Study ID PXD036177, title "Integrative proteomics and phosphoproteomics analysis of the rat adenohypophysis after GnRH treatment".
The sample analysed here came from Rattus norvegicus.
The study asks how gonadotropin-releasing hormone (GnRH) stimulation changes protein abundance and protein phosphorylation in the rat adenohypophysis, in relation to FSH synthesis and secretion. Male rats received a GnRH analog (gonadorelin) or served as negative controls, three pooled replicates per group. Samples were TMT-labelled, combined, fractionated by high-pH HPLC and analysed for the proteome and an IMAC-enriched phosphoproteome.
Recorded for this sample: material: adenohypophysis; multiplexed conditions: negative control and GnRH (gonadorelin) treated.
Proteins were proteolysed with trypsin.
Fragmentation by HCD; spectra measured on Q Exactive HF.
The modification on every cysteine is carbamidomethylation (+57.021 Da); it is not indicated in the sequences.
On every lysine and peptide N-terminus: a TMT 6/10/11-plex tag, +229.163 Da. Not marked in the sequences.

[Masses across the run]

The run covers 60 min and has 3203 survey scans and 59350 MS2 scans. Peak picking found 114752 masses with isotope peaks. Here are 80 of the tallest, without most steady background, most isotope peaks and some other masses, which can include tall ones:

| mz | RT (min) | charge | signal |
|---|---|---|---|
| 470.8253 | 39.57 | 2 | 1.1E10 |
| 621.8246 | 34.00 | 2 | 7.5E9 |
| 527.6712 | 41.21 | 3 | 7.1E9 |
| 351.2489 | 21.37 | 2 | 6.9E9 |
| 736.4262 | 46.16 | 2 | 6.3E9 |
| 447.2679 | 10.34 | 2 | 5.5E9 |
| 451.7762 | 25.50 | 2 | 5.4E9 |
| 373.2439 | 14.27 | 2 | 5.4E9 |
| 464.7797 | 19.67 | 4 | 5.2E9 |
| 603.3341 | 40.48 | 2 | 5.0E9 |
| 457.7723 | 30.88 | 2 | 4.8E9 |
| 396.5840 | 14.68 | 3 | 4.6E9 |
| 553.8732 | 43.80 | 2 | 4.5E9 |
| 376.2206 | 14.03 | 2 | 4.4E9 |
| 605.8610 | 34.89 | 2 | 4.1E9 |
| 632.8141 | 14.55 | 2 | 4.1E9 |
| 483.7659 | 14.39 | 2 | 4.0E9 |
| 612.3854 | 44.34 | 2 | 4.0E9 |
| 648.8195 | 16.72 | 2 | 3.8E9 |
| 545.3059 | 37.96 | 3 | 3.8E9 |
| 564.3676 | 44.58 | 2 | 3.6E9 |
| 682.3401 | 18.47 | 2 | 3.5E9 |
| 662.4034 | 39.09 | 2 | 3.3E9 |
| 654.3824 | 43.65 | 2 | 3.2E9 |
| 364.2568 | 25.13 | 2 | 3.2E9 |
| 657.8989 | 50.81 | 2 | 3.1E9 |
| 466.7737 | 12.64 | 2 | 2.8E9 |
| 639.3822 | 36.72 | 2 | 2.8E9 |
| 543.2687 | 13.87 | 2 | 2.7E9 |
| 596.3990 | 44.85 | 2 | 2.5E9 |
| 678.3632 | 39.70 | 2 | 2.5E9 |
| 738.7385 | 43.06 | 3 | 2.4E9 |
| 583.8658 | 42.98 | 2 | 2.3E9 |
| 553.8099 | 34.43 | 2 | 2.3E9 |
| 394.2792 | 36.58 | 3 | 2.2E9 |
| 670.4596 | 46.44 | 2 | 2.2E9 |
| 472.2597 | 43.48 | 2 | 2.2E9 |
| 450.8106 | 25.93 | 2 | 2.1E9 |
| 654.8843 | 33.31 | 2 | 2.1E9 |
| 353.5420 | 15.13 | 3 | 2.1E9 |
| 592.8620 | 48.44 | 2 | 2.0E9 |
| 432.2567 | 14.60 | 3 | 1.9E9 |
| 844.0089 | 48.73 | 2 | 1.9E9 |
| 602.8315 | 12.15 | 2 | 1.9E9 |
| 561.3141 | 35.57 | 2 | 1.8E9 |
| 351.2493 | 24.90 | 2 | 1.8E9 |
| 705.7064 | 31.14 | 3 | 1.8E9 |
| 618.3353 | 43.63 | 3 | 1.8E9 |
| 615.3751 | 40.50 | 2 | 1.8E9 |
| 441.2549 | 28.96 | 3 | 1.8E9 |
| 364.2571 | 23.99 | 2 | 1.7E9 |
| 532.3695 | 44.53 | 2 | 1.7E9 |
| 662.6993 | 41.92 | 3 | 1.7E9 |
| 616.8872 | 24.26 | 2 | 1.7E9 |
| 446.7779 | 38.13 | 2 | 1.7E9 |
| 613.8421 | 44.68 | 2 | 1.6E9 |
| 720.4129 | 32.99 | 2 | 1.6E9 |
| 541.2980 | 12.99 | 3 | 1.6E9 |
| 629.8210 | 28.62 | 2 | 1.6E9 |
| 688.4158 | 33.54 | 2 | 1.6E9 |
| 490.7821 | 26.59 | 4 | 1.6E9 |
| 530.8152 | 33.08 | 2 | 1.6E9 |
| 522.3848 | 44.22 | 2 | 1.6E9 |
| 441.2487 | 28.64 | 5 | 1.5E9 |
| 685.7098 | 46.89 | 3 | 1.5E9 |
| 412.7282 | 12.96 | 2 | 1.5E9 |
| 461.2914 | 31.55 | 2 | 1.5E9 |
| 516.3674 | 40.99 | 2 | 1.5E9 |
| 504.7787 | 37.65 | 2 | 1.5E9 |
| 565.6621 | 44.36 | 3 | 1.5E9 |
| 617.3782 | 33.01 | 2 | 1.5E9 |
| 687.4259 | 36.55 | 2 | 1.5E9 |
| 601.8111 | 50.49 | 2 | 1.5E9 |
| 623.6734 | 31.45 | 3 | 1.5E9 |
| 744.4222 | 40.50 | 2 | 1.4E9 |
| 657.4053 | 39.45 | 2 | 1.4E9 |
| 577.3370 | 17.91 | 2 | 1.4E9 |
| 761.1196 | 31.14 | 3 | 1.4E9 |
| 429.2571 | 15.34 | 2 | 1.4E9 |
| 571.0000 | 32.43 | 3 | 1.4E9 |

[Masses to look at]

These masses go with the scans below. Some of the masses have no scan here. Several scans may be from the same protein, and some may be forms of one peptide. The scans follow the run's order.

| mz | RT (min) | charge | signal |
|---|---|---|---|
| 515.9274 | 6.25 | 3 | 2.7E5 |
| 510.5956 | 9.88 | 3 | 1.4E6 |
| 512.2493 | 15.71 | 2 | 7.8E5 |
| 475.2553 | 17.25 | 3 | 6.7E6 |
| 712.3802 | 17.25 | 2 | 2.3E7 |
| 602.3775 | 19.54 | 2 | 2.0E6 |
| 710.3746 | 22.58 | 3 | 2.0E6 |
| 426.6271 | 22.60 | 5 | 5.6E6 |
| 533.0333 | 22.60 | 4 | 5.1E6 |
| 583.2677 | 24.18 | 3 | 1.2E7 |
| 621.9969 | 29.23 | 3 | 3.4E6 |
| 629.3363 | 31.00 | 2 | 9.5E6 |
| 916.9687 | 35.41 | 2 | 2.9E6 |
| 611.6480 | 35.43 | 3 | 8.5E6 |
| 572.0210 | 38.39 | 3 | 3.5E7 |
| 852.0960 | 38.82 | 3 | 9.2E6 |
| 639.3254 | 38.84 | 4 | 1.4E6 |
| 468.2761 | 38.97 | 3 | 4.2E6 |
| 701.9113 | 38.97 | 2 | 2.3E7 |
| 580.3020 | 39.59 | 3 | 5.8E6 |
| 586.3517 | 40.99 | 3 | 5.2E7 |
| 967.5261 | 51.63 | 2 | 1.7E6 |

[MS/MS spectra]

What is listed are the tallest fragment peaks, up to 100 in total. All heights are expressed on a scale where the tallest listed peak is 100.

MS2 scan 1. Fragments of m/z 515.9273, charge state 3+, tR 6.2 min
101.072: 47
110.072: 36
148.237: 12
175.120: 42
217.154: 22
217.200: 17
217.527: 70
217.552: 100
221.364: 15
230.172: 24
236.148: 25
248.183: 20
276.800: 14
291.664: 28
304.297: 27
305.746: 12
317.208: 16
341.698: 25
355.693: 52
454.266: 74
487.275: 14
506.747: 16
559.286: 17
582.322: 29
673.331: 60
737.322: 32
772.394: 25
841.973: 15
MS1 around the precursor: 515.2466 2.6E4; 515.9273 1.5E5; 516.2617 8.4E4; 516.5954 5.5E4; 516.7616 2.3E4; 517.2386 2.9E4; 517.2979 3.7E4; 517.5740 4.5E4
Peaks accounted for:
ion	m/z
b2	454.266
y6-CH4SO	673.331
b4^2	355.693
Q immonium	101.072
y1	175.120
H immonium	110.072
y6	737.322
b3	582.322
b3^2	291.664
y7-CH4SO	772.394
tag ion	230.172
y5-CH4SO	559.286
b1	317.208
Proposed peptide: SHQQVNTAM[Oxidation]ER
Conf.: 0.99
Source protein: Basement membrane-specific heparan sulfate proteoglycan core protein (Lama1, D4A409)

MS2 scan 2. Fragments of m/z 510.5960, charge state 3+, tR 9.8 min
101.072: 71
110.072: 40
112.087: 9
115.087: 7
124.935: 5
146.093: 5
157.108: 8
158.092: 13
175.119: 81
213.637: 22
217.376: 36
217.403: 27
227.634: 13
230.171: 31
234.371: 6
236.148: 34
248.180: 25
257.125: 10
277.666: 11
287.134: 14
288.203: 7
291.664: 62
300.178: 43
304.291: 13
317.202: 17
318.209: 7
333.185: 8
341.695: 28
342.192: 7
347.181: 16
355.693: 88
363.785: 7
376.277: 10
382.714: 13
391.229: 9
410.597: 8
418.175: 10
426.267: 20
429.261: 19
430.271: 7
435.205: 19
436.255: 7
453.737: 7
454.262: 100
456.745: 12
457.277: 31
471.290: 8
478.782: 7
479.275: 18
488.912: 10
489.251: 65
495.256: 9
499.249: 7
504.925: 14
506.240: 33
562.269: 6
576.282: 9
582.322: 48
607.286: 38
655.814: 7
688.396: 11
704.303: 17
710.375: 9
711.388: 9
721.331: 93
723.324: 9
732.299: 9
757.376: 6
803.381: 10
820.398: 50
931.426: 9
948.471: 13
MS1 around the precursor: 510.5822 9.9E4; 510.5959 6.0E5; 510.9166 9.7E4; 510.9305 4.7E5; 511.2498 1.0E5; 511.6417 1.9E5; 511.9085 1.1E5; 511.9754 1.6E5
Against scan 1, the neutral mass is about 15.99 Da lighter. The peaks in common include that scan's b1, b2, b3, b3^2, b4^2 and y1. Moved by the same mass: that scan's y6 to 721.331.
Peaks accounted for:
ion	m/z
b2	454.262
y6	721.331
b4^2	355.693
y1	175.119
Q immonium	101.072
b3^2	291.664
y7	820.398
b3	582.322
H immonium	110.072
y5	607.286
y4	506.240
tag ion	230.171
a2	426.267
y3	435.205
y6-NH3	704.303
b1	317.202
b4-NH3^2	347.181
precursor-NH3^3	504.925
y2-NH3	287.134
y1-NH3	158.092
b2^2	227.634
y7-NH3	803.381
y3-NH3	418.175
int(QQ)	257.125
y8-NH3	931.426
b4	710.375
R-NH3 immonium	112.087
y1-H2O	157.108
b6-NH3^2	453.737
b2-H2O	436.255
Proposed peptide: SHQQVNTAMER
Conf.: 0.99
Source protein: Basement membrane-specific heparan sulfate proteoglycan core protein (Lama1, D4A409)

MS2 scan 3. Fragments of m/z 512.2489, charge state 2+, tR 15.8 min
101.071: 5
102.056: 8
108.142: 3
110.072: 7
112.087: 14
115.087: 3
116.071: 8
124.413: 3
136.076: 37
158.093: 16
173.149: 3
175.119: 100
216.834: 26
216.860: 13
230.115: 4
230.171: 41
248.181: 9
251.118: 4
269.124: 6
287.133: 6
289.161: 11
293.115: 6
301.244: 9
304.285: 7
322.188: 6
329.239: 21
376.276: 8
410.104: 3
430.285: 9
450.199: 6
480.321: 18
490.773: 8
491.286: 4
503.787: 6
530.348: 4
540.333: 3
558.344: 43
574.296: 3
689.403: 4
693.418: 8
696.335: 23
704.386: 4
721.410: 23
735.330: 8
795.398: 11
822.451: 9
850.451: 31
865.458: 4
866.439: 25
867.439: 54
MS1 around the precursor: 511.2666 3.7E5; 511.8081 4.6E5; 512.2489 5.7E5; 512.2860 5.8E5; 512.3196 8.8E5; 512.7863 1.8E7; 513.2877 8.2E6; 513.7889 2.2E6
Peaks accounted for: nothing assigned
Proposed peptide: unassigned

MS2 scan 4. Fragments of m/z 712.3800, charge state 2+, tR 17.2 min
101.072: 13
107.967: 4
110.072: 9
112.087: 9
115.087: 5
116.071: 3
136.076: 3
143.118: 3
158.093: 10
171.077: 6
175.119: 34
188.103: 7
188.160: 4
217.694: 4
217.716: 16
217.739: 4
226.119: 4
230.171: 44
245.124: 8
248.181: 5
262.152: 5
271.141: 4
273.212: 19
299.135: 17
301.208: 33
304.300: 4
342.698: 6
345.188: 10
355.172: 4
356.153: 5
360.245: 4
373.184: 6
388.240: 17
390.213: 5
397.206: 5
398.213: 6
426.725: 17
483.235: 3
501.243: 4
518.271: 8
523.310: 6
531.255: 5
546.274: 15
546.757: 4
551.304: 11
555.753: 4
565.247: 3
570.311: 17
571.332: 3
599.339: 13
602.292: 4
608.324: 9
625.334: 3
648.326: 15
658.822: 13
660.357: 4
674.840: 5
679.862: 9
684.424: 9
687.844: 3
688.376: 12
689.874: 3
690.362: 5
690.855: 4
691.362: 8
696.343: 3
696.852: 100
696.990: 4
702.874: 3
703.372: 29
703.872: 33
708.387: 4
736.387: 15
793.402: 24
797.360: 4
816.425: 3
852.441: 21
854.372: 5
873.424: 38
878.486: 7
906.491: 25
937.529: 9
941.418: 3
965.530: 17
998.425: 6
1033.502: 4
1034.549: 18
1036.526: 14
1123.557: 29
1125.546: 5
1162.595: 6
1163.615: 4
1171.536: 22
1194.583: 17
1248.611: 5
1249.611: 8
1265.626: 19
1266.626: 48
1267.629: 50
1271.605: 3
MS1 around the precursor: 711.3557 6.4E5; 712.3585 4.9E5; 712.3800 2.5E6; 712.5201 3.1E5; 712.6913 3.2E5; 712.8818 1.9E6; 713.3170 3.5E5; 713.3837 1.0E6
Peaks accounted for:
ion	m/z
tag ion	230.171
y1	175.119
precursor-NH3^2	703.872
b1	301.208
precursor-H2O^2	703.372
y10	1123.557
b7	906.491
b6	793.402
a1	273.212
b8	1034.549
b2	388.240
b5	736.387
y9	1036.526
Q immonium	101.072
y6	688.376
b3	551.304
y1-NH3	158.093
R-NH3 immonium	112.087
b4	608.324
y2-NH3	245.124
y4	518.271
a3	523.310
b9	1162.595
y3-NH3	373.184
y2	262.152
y3	390.213
y4-NH3	501.243
a2	360.245
a5	708.387
y7	816.425
Y immonium	136.076
Proposed peptide: ASYGQGLQQSR
Conf.: 0.99
Source protein: Basement membrane-specific heparan sulfate proteoglycan core protein (Lama1, D4A409)

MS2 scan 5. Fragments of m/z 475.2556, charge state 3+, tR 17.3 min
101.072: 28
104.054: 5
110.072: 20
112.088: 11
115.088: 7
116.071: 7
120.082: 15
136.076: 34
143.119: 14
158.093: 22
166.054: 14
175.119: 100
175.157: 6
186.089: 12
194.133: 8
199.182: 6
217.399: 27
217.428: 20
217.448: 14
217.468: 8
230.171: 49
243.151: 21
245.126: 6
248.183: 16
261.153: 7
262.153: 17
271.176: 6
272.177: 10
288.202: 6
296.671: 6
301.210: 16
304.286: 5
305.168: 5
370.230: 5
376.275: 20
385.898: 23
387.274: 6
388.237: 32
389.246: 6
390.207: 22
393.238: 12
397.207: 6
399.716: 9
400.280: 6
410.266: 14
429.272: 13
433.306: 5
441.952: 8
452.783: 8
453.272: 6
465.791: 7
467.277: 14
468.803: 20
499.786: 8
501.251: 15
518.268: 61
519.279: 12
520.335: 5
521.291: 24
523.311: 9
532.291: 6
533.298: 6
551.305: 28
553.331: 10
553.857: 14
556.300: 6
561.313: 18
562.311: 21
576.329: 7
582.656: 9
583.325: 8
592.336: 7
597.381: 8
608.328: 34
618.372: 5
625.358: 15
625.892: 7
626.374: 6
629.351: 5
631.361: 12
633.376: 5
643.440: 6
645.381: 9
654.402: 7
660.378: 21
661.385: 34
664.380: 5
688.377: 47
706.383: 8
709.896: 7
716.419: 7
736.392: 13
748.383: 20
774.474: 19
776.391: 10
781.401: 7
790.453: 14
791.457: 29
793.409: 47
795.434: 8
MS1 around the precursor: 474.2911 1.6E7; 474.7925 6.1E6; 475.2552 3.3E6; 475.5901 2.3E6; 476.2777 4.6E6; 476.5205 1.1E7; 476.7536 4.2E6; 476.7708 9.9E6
The same neutral mass as scan 4, at another charge and at about the same time. The peaks in common include scan 4's b4, b5, b6, y1, y2, y3, y4 and y6.
Peaks accounted for:
ion	m/z
y1	175.119
y4	518.268
tag ion	230.171
b6	793.409
y6	688.377
Y immonium	136.076
b4	608.328
b2	388.237
b3	551.305
Q immonium	101.072
y3	390.207
y1-NH3	158.093
y2	262.153
b1	301.210
y4-NH3	501.251
b5	736.392
y5	631.361
R-NH3 immonium	112.088
b6-NH3	776.391
a3	523.311
y7-H2O^2	399.716
b3-H2O	533.298
y2-NH3	245.126
b2-H2O	370.230
Proposed peptide: ASYGQGLQQSR
Conf.: 0.99
Source protein: Basement membrane-specific heparan sulfate proteoglycan core protein (Lama1, D4A409)

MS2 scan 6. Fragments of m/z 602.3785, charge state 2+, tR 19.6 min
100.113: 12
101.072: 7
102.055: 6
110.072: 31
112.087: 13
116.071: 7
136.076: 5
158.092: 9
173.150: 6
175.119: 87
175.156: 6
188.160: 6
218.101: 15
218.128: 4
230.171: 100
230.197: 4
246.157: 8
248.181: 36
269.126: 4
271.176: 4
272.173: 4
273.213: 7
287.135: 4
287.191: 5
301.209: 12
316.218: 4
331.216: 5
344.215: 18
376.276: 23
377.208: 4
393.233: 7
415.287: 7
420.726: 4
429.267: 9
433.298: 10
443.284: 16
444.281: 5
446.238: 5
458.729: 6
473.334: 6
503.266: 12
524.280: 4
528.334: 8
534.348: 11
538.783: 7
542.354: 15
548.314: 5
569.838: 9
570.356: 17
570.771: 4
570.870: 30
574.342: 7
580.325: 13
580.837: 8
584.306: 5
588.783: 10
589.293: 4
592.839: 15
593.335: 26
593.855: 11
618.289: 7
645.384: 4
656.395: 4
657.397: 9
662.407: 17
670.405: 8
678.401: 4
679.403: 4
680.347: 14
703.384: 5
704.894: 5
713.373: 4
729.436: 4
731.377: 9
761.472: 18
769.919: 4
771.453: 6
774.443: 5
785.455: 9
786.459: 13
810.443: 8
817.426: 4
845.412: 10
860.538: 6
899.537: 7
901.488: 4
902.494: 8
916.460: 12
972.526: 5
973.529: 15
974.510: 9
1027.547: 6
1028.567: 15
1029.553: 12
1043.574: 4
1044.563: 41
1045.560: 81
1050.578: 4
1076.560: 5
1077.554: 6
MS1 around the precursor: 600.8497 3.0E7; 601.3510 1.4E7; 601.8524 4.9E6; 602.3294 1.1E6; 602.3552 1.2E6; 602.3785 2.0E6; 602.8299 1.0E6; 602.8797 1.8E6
Peaks accounted for:
ion	m/z
tag ion	230.171
y1	376.276
y5	761.472
b1	344.215
y4	662.407
b2	443.284
b3	542.354
precursor-NH3^2	593.855
y3	534.348
y2	433.298
b4	670.405
Q immonium	101.072
a2	415.287
y6	860.538
b5	771.453
y4-NH3	645.384
a1	316.218
Proposed peptide: NVVQTGK
Conf.: 0.90
Source protein: AVL9 cell migration associated (Avl9, A0ABK0LC07)

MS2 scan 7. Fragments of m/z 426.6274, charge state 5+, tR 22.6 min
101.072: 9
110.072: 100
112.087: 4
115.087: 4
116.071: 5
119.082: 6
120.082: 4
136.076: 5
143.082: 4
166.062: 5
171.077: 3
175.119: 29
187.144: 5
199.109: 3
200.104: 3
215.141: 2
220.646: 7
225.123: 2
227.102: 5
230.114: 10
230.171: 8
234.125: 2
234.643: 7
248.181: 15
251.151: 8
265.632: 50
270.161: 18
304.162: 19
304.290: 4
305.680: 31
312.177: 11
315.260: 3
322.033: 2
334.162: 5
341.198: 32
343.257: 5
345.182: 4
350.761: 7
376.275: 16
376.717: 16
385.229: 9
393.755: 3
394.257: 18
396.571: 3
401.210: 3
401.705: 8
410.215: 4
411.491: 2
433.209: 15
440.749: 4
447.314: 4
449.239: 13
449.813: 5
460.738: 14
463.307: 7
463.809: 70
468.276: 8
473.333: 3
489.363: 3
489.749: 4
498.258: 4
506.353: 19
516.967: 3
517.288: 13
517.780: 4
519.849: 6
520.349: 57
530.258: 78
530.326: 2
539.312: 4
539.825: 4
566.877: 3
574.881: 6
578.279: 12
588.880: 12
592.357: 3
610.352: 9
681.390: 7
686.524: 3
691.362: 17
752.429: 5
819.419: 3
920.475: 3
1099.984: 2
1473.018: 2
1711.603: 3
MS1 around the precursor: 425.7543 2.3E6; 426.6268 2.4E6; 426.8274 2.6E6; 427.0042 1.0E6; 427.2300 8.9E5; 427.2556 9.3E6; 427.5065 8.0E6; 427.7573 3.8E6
Peaks accounted for:
ion	m/z
H immonium	110.072
b5^2	341.198
b4^2	305.680
y1	175.119
b3^2	270.161
y5	691.362
b6^2	376.717
y7^2	460.738
y3	449.239
y8^2	517.288
y4	578.279
y2	312.177
Q immonium	101.072
b4	610.352
tag ion	230.171
b2	468.276
y6-NH3^2	401.705
b2^2	234.643
b5	681.390
b6	752.429
b7^2	440.749
b8^2	498.258
b3	539.312
R-NH3 immonium	112.087
b8-NH3^2	489.749
y6^2	410.215
y7	920.475
y6	819.419
y6-H2O^2	401.210
y3^2	225.123
Proposed peptide: THAAAAQDTLTQLEHHR
Conf.: 0.99
Source protein: Basement membrane-specific heparan sulfate proteoglycan core protein (Lama1, D4A409)

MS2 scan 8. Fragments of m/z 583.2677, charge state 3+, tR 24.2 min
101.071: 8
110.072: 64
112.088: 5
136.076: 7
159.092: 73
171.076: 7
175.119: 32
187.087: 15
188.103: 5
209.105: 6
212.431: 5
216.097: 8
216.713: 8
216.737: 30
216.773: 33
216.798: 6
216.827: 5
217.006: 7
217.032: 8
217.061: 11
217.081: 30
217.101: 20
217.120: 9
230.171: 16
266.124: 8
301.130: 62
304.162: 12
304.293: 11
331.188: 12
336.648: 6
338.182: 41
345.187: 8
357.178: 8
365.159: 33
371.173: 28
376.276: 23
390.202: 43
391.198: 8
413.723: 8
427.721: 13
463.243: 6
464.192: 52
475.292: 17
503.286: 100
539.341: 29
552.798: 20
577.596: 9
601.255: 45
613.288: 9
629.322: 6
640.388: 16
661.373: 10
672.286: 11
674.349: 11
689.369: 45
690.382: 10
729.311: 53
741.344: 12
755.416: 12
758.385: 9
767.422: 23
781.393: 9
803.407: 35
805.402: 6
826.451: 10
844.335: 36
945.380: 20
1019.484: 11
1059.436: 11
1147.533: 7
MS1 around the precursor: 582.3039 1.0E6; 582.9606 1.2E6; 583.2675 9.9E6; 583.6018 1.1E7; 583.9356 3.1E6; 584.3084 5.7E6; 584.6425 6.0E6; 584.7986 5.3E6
Peaks accounted for:
ion	m/z
b2	503.286
W immonium	159.092
H immonium	110.072
y4^2	301.130
y6	729.311
y3	464.192
b3	689.369
y4	601.255
b1	390.202
y7	844.335
b4	803.407
y6^2	365.159
y1	175.119
int(TD)	217.081
y8	945.380
a2	475.292
tag ion	230.171
y2	304.162
b6	1019.484
y5	672.286
y9	1059.436
a3	661.373
precursor-NH3^3	577.596
int(GAH)	266.124
int(NT)	216.097
b8	1147.533
y5^2	336.648
int(AH)	209.105
int(NT-CO)	188.103
R-NH3 immonium	112.088
Proposed peptide: CLWNTDGAHCER
Conf.: 0.99
Source protein: Basement membrane-specific heparan sulfate proteoglycan core protein (Lama1, D4A409)

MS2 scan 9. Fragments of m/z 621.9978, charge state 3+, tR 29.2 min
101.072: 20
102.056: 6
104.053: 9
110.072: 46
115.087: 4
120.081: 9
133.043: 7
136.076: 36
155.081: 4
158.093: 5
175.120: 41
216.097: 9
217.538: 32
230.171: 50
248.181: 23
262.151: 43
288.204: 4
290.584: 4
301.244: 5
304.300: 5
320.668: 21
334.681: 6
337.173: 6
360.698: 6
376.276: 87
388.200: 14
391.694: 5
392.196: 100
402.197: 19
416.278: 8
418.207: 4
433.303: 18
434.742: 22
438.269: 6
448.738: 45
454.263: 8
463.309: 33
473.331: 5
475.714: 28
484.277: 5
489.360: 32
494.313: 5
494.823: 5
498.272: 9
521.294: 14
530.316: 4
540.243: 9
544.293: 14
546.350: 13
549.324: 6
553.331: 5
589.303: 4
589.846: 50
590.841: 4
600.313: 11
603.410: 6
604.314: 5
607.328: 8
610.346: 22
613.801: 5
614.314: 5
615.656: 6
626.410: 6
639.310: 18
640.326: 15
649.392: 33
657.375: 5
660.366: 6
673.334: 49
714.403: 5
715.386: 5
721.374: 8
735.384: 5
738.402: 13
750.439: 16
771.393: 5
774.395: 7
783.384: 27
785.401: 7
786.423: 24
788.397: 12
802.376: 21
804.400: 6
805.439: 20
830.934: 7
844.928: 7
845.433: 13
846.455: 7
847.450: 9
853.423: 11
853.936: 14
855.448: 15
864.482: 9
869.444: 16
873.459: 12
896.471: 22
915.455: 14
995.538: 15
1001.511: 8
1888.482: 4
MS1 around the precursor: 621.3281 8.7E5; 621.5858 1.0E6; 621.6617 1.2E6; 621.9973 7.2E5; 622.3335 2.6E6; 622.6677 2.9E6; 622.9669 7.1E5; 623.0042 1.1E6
Peaks accounted for:
ion	m/z
b5^2	392.196
y1	376.276
tag ion	230.171
H immonium	110.072
b6^2	448.738
y2	463.309
b5	783.384
b6	896.471
y3	610.346
Q immonium	101.072
y5	869.444
b7	995.538
y4	738.402
y3-CH4SO	546.350
M immonium	104.053
b7^2	498.272
y4-NH3	721.374
b2	454.263
y11^2	774.395
b4^2	334.681
y4-H2O^2	360.698
b3	553.331
Proposed peptide: SHVDDLVMQM[Oxidation]SK
Conf.: 0.99
Source protein: Basement membrane-specific heparan sulfate proteoglycan core protein (Lama1, D4A409)
Likely interfering peptide: AHSDYM[Oxidation]LYVYDSR, 3+, precursor 622.30. Ions: y1 175.120, y2 262.151, b2 438.269, y4 540.243, y5 639.310, b4 640.326, y6 802.376, y7 915.455

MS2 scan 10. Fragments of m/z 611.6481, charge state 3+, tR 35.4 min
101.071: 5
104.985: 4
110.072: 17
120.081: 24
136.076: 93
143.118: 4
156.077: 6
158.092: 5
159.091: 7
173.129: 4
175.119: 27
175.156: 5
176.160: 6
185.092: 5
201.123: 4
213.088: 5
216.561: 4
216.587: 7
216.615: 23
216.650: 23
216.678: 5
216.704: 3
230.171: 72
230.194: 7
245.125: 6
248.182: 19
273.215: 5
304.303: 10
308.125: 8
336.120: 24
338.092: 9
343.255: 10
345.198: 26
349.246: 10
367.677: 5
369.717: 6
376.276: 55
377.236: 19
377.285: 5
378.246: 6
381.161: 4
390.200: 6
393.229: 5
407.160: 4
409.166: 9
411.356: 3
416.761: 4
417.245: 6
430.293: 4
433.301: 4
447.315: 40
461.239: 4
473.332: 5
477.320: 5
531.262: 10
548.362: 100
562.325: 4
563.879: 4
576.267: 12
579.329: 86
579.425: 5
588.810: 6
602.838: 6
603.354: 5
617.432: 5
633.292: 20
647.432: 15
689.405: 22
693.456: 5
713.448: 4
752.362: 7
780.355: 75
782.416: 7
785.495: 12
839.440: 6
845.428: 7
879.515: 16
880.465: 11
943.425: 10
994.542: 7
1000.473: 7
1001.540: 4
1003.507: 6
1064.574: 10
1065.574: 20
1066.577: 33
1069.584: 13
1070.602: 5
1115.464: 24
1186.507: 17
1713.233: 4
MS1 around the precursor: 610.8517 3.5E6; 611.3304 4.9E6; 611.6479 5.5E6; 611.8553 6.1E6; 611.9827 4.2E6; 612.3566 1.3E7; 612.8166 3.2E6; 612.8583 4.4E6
Peaks accounted for:
ion	m/z
y3	548.362
Y immonium	136.076
b5	780.355
tag ion	230.171
y1	376.276
y2	447.315
F immonium	120.081
int(YGD)	336.120
b8	1115.464
b4	633.292
b9	1186.507
y4	647.432
b3	576.267
b6	943.425
a5	752.362
b1	390.200
y6^2	417.245
int(YGDA)	407.160
b2	461.239
y2-NH3	430.293
Proposed peptide: CADGFYGDAVTAK
Conf.: 0.99
Source protein: Basement membrane-specific heparan sulfate proteoglycan core protein (Lama1, D4A409)

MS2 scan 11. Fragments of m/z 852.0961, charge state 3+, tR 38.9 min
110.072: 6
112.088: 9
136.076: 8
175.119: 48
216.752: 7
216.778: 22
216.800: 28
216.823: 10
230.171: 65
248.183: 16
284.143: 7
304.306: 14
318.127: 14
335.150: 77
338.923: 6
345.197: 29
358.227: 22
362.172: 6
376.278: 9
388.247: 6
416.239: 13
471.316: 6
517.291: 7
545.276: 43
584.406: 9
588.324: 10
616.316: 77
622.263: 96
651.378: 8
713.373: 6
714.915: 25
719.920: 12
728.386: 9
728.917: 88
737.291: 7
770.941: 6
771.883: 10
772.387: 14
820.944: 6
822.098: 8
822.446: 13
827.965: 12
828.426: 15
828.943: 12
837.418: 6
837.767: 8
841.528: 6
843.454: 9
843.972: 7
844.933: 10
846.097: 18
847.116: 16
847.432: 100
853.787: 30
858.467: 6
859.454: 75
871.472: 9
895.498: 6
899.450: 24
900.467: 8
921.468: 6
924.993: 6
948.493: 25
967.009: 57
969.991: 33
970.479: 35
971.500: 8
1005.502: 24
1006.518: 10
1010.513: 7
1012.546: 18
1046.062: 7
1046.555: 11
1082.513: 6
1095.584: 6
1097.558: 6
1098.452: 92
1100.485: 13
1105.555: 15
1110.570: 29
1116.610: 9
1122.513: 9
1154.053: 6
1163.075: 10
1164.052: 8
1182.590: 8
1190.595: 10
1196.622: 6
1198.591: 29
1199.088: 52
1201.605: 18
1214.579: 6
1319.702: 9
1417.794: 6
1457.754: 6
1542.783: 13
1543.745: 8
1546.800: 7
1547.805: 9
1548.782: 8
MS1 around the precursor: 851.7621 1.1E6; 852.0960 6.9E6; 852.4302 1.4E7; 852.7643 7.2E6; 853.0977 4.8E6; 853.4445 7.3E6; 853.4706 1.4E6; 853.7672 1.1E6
Peaks accounted for:
ion	m/z
y5	622.263
y9	1098.452
b9^2	728.917
b4	616.316
y2	335.150
tag ion	230.171
b13^2	967.009
y1	175.119
b3	545.276
y14^2	969.991
b16^2	1110.570
b1	345.197
y15^2	1005.502
b6	899.450
precursor-H2O^3	846.097
b7	1012.546
y17^2	1105.555
y12^2	828.426
y2-NH3	318.127
y11^2 M+1	772.387
b2	416.239
b9-H2O^2	719.920
b11^2	827.965
b15^2 M+1	1046.555
b17^2	1190.595
a4	588.324
y11^2	771.883
R-NH3 immonium	112.088
Y immonium	136.076
y6	737.291
b15^2	1046.062
b14^2	1010.513
a3	517.291
b5	713.373
int(PTY)	362.172
y13^2	921.468
Proposed peptide: DAEAPWLSKPTYDSAECR
Conf.: 0.99
Source protein: Isoform 2 of Elongation factor 1-delta (Eef1d, Q68FR9-2) (or a close relative)

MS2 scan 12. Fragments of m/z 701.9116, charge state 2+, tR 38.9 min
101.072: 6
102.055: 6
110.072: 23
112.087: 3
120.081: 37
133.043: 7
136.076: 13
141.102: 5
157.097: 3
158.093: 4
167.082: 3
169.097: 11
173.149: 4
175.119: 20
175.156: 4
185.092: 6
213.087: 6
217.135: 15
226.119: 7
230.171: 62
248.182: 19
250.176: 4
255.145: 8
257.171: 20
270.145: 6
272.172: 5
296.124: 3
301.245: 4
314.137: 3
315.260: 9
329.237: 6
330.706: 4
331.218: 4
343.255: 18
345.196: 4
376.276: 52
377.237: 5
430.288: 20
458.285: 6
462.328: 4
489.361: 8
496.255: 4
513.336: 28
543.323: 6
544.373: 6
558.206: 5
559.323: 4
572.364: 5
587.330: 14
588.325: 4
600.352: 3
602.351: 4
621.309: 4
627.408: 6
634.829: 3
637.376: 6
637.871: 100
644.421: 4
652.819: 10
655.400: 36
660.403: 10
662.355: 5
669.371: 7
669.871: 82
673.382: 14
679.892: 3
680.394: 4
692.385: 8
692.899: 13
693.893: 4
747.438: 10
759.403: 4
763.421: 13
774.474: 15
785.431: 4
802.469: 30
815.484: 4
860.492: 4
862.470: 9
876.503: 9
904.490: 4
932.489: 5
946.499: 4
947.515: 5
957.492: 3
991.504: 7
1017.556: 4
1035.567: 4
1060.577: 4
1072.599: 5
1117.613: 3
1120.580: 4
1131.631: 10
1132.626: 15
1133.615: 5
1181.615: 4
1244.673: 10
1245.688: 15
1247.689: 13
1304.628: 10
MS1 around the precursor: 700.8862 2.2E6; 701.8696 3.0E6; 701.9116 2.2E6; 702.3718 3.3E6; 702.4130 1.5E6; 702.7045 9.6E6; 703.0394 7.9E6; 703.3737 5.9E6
Peaks accounted for:
ion	m/z
tag ion	230.171
y1	175.119
precursor-H2O^2	692.899
b9	1131.631
y2-NH3	255.145
y5	543.323
E immonium	102.055
b7	947.515
y2	272.172
y10	1072.599
b4	644.421
y1-NH3	158.093
y7	759.403
b6	860.492
b1	331.218
R-NH3 immonium	112.087
Proposed peptide: TSLISESLAPR
Conf.: 0.90
Source protein: Basement membrane-specific heparan sulfate proteoglycan core protein (Lama1, D4A409)
Likely interfering peptide: LSPQFPSEEDSFHK, 3+, precursor 702.70. Ions: y1 376.276, b2 430.288, y2 513.336, b4 655.400, y3 660.403, y4 747.438, b5 802.469, y6 991.504, y9 1304.628

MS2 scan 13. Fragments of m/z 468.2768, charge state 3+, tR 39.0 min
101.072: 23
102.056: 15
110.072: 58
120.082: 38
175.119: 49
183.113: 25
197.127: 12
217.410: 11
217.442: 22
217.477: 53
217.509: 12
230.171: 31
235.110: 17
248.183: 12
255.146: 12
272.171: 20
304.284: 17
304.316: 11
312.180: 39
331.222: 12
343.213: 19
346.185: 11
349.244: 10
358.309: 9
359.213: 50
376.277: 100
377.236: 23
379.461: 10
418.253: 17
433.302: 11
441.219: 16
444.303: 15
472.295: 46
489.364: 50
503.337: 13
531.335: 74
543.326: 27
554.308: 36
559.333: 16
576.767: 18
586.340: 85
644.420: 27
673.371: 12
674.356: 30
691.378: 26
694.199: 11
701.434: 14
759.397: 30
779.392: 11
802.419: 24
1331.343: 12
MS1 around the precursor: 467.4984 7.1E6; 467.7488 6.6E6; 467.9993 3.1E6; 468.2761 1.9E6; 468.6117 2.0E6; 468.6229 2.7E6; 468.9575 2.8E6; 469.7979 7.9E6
The same neutral mass as scan 12, in a different charge state and at about the same time. The peaks in common include that scan's b1, b4, y1, y2, y5 and y7.
Peaks accounted for:
ion	m/z
b3	531.335
y1	175.119
tag ion	230.171
y7	759.397
y5	543.326
b4	644.420
y2	272.171
y3	343.213
b2	418.253
E immonium	102.056
a3	503.337
b1	331.222
y2-NH3	255.146
Proposed peptide: TSLISESLAPR
Conf.: 0.99
Source protein: Basement membrane-specific heparan sulfate proteoglycan core protein (Lama1, D4A409)

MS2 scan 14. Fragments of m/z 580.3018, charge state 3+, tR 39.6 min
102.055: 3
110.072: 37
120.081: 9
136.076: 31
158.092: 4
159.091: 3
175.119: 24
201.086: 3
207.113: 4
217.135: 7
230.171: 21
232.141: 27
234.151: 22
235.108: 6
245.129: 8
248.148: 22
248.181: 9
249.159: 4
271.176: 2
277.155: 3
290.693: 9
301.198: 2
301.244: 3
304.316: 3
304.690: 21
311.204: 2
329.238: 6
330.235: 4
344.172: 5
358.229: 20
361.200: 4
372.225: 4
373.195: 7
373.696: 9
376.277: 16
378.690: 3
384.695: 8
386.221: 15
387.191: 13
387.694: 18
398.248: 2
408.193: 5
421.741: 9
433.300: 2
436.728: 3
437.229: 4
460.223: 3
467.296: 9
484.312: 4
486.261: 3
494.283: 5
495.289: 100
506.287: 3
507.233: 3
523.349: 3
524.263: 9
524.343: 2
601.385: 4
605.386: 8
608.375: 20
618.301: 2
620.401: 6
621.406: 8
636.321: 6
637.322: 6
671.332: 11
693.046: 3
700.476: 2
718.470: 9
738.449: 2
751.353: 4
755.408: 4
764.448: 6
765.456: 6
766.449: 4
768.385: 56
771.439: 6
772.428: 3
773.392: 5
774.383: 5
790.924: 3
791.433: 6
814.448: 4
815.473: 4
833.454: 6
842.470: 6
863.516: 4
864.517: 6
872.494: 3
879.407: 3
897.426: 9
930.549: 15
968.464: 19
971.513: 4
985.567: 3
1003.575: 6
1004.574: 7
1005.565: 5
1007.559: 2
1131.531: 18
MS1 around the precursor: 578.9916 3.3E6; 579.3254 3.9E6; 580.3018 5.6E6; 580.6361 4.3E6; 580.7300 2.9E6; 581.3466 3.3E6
Peaks accounted for:
ion	m/z
b2	495.289
y5	768.385
H immonium	110.072
Y immonium	136.076
y1	175.119
b2^2	248.148
tag ion	230.171
b3^2	304.690
b3	608.375
b1	358.229
y7	968.464
y8	1131.531
b4^2	386.221
y4	671.332
F immonium	120.081
b5^2	421.741
y6	897.426
a2	467.296
y3	524.263
y5^2	384.695
int(PF)	245.129
int(PF-CO)	217.135
b5	842.470
int(YA)	235.108
b4	771.439
b10-NH3^2	774.383
y2-NH3	344.172
int(PFY)	408.193
y5-NH3	751.353
b6	971.513
int(YA-CO)	207.113
int(IY-CO)	249.159
a1	330.235
y2	361.200
y1-NH3	158.092
E immonium	102.055
b6^2	486.261
int(IY)	277.155
int(AE)	201.086
W immonium	159.091
y3-NH3	507.233
Proposed peptide: QHIYAEPFYWR
Conf.: 0.99
Source protein: Basement membrane-specific heparan sulfate proteoglycan core protein (Lama1, D4A409)

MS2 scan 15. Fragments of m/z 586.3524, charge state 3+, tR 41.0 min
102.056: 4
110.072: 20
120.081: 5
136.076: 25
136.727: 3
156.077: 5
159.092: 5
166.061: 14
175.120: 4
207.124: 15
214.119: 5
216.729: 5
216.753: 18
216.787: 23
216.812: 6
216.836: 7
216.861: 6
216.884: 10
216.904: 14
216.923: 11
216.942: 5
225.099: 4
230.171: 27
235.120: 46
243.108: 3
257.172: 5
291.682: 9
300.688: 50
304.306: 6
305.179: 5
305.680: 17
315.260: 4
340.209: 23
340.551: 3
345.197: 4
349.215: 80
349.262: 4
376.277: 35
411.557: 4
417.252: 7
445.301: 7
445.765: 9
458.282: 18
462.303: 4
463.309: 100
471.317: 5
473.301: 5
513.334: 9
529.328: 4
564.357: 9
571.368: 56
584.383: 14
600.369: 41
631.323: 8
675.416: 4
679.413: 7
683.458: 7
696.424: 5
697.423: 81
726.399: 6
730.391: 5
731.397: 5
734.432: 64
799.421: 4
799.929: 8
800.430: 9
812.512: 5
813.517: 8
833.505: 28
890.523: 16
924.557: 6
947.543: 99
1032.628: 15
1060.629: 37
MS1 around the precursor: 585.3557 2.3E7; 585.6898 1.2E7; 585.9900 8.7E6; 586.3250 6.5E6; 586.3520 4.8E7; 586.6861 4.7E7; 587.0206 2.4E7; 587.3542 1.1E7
Peaks accounted for:
ion	m/z
y2	463.309
b7	947.543
y4	697.423
y4^2	349.215
b4	734.432
b3	571.368
y3^2	300.688
int(PH)	235.120
y3	600.369
b8	1060.629
y1	376.277
b5	833.505
tag ion	230.171
Y immonium	136.076
y4-H2O^2	340.209
H immonium	110.072
b2	458.282
b6	890.523
int(PH-CO)	207.124
a8	1032.628
y3-H2O^2	291.682
y2-H2O	445.301
y4-H2O	679.413
y7	924.557
int(VGG)	214.119
int(HS)	225.099
b1	345.197
Proposed peptide: DLIYVGGLPHSK
Conf.: 0.99
Source protein: Basement membrane-specific heparan sulfate proteoglycan core protein (Lama1, D4A409)

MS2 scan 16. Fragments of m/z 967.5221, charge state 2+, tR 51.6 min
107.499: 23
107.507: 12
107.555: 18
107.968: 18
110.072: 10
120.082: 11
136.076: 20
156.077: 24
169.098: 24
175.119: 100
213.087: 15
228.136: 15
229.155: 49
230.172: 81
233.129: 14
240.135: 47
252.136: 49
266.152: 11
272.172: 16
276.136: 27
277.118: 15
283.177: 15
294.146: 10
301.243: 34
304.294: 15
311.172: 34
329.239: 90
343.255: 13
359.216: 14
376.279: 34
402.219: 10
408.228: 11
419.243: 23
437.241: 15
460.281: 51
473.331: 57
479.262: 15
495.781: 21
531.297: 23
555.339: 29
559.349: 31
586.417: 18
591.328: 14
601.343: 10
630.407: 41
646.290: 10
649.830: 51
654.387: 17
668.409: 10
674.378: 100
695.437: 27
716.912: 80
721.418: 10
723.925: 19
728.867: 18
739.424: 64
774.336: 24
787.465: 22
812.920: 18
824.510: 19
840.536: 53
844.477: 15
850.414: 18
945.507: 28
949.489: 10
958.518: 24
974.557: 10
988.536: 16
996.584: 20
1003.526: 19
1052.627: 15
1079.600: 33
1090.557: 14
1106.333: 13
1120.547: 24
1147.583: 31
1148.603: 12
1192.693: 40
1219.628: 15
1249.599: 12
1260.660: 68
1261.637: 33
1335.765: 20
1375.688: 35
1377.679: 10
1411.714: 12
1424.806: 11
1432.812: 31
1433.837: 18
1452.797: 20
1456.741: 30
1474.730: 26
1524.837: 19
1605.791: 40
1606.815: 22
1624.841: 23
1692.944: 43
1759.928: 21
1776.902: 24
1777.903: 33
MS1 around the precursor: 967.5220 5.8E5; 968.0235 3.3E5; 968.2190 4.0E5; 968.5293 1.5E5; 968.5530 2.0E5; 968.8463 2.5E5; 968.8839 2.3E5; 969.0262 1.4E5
Peaks accounted for:
ion	m/z
y1	175.119
b4	674.378
b1	329.239
tag ion	230.172
y12	1260.660
b2	460.281
y15	1605.791
y13	1375.688
a1	301.243
b3	559.349
y11	1147.583
y14-H2O	1456.741
precursor-H2O^2	958.518
b5	787.465
b15	1759.928
y9	1003.526
y14-H2O^2	728.867
b8	988.536
b6	844.477
y10	1090.557
Proposed peptide: VMVDLGSGPLTLMTDR
Conf.: 0.99
Source protein: Basement membrane-specific heparan sulfate proteoglycan core protein (Lama1, D4A409)

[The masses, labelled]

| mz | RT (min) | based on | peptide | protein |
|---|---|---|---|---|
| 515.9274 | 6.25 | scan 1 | SHQQVNTAM[Oxidation]ER | Lama1 |
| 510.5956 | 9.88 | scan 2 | SHQQVNTAMER | Lama1 |
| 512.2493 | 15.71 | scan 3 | unassigned | - |
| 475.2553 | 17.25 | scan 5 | ASYGQGLQQSR | Lama1 |
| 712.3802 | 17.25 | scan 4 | ASYGQGLQQSR | Lama1 |
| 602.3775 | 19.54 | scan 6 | NVVQTGK | Avl9 |
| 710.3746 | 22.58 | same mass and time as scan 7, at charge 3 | THAAAAQDTLTQLEHHR | Lama1 |
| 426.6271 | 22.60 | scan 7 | THAAAAQDTLTQLEHHR | Lama1 |
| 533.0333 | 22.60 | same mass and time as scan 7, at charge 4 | THAAAAQDTLTQLEHHR | Lama1 |
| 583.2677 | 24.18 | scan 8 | CLWNTDGAHCER | Lama1 |
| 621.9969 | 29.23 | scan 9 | SHVDDLVMQM[Oxidation]SK | Lama1 |
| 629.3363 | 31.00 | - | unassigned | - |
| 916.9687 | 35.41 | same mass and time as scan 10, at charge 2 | CADGFYGDAVTAK | Lama1 |
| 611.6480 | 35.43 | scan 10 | CADGFYGDAVTAK | Lama1 |
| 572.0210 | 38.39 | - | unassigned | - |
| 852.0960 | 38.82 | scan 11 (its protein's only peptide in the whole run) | DAEAPWLSKPTYDSAECR | Eef1d (or a close relative) (rests on one peptide) |
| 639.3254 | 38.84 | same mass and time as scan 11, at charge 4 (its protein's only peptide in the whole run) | DAEAPWLSKPTYDSAECR | Eef1d (or a close relative) (rests on one peptide) |
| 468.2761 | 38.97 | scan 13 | TSLISESLAPR | Lama1 |
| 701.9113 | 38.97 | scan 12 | TSLISESLAPR | Lama1 |
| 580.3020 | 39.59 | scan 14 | QHIYAEPFYWR | Lama1 |
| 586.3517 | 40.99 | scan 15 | DLIYVGGLPHSK | Lama1 |
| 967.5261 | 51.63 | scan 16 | VMVDLGSGPLTLMTDR | Lama1 |

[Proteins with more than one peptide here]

- Scans 1, 2, 4, 5, 7, 8, 9, 10, 12, 13, 14, 15 and 16: 10 peptides of Basement membrane-specific heparan sulfate proteoglycan core protein (Lama1, D4A409). These scans cover residues 880-904, 1217-1227, 1331-1341, 1646-1656, 1829-1845, 1857-1868, 1937-1947, 2372-2387 and 2439-2450 of its 3083 residues.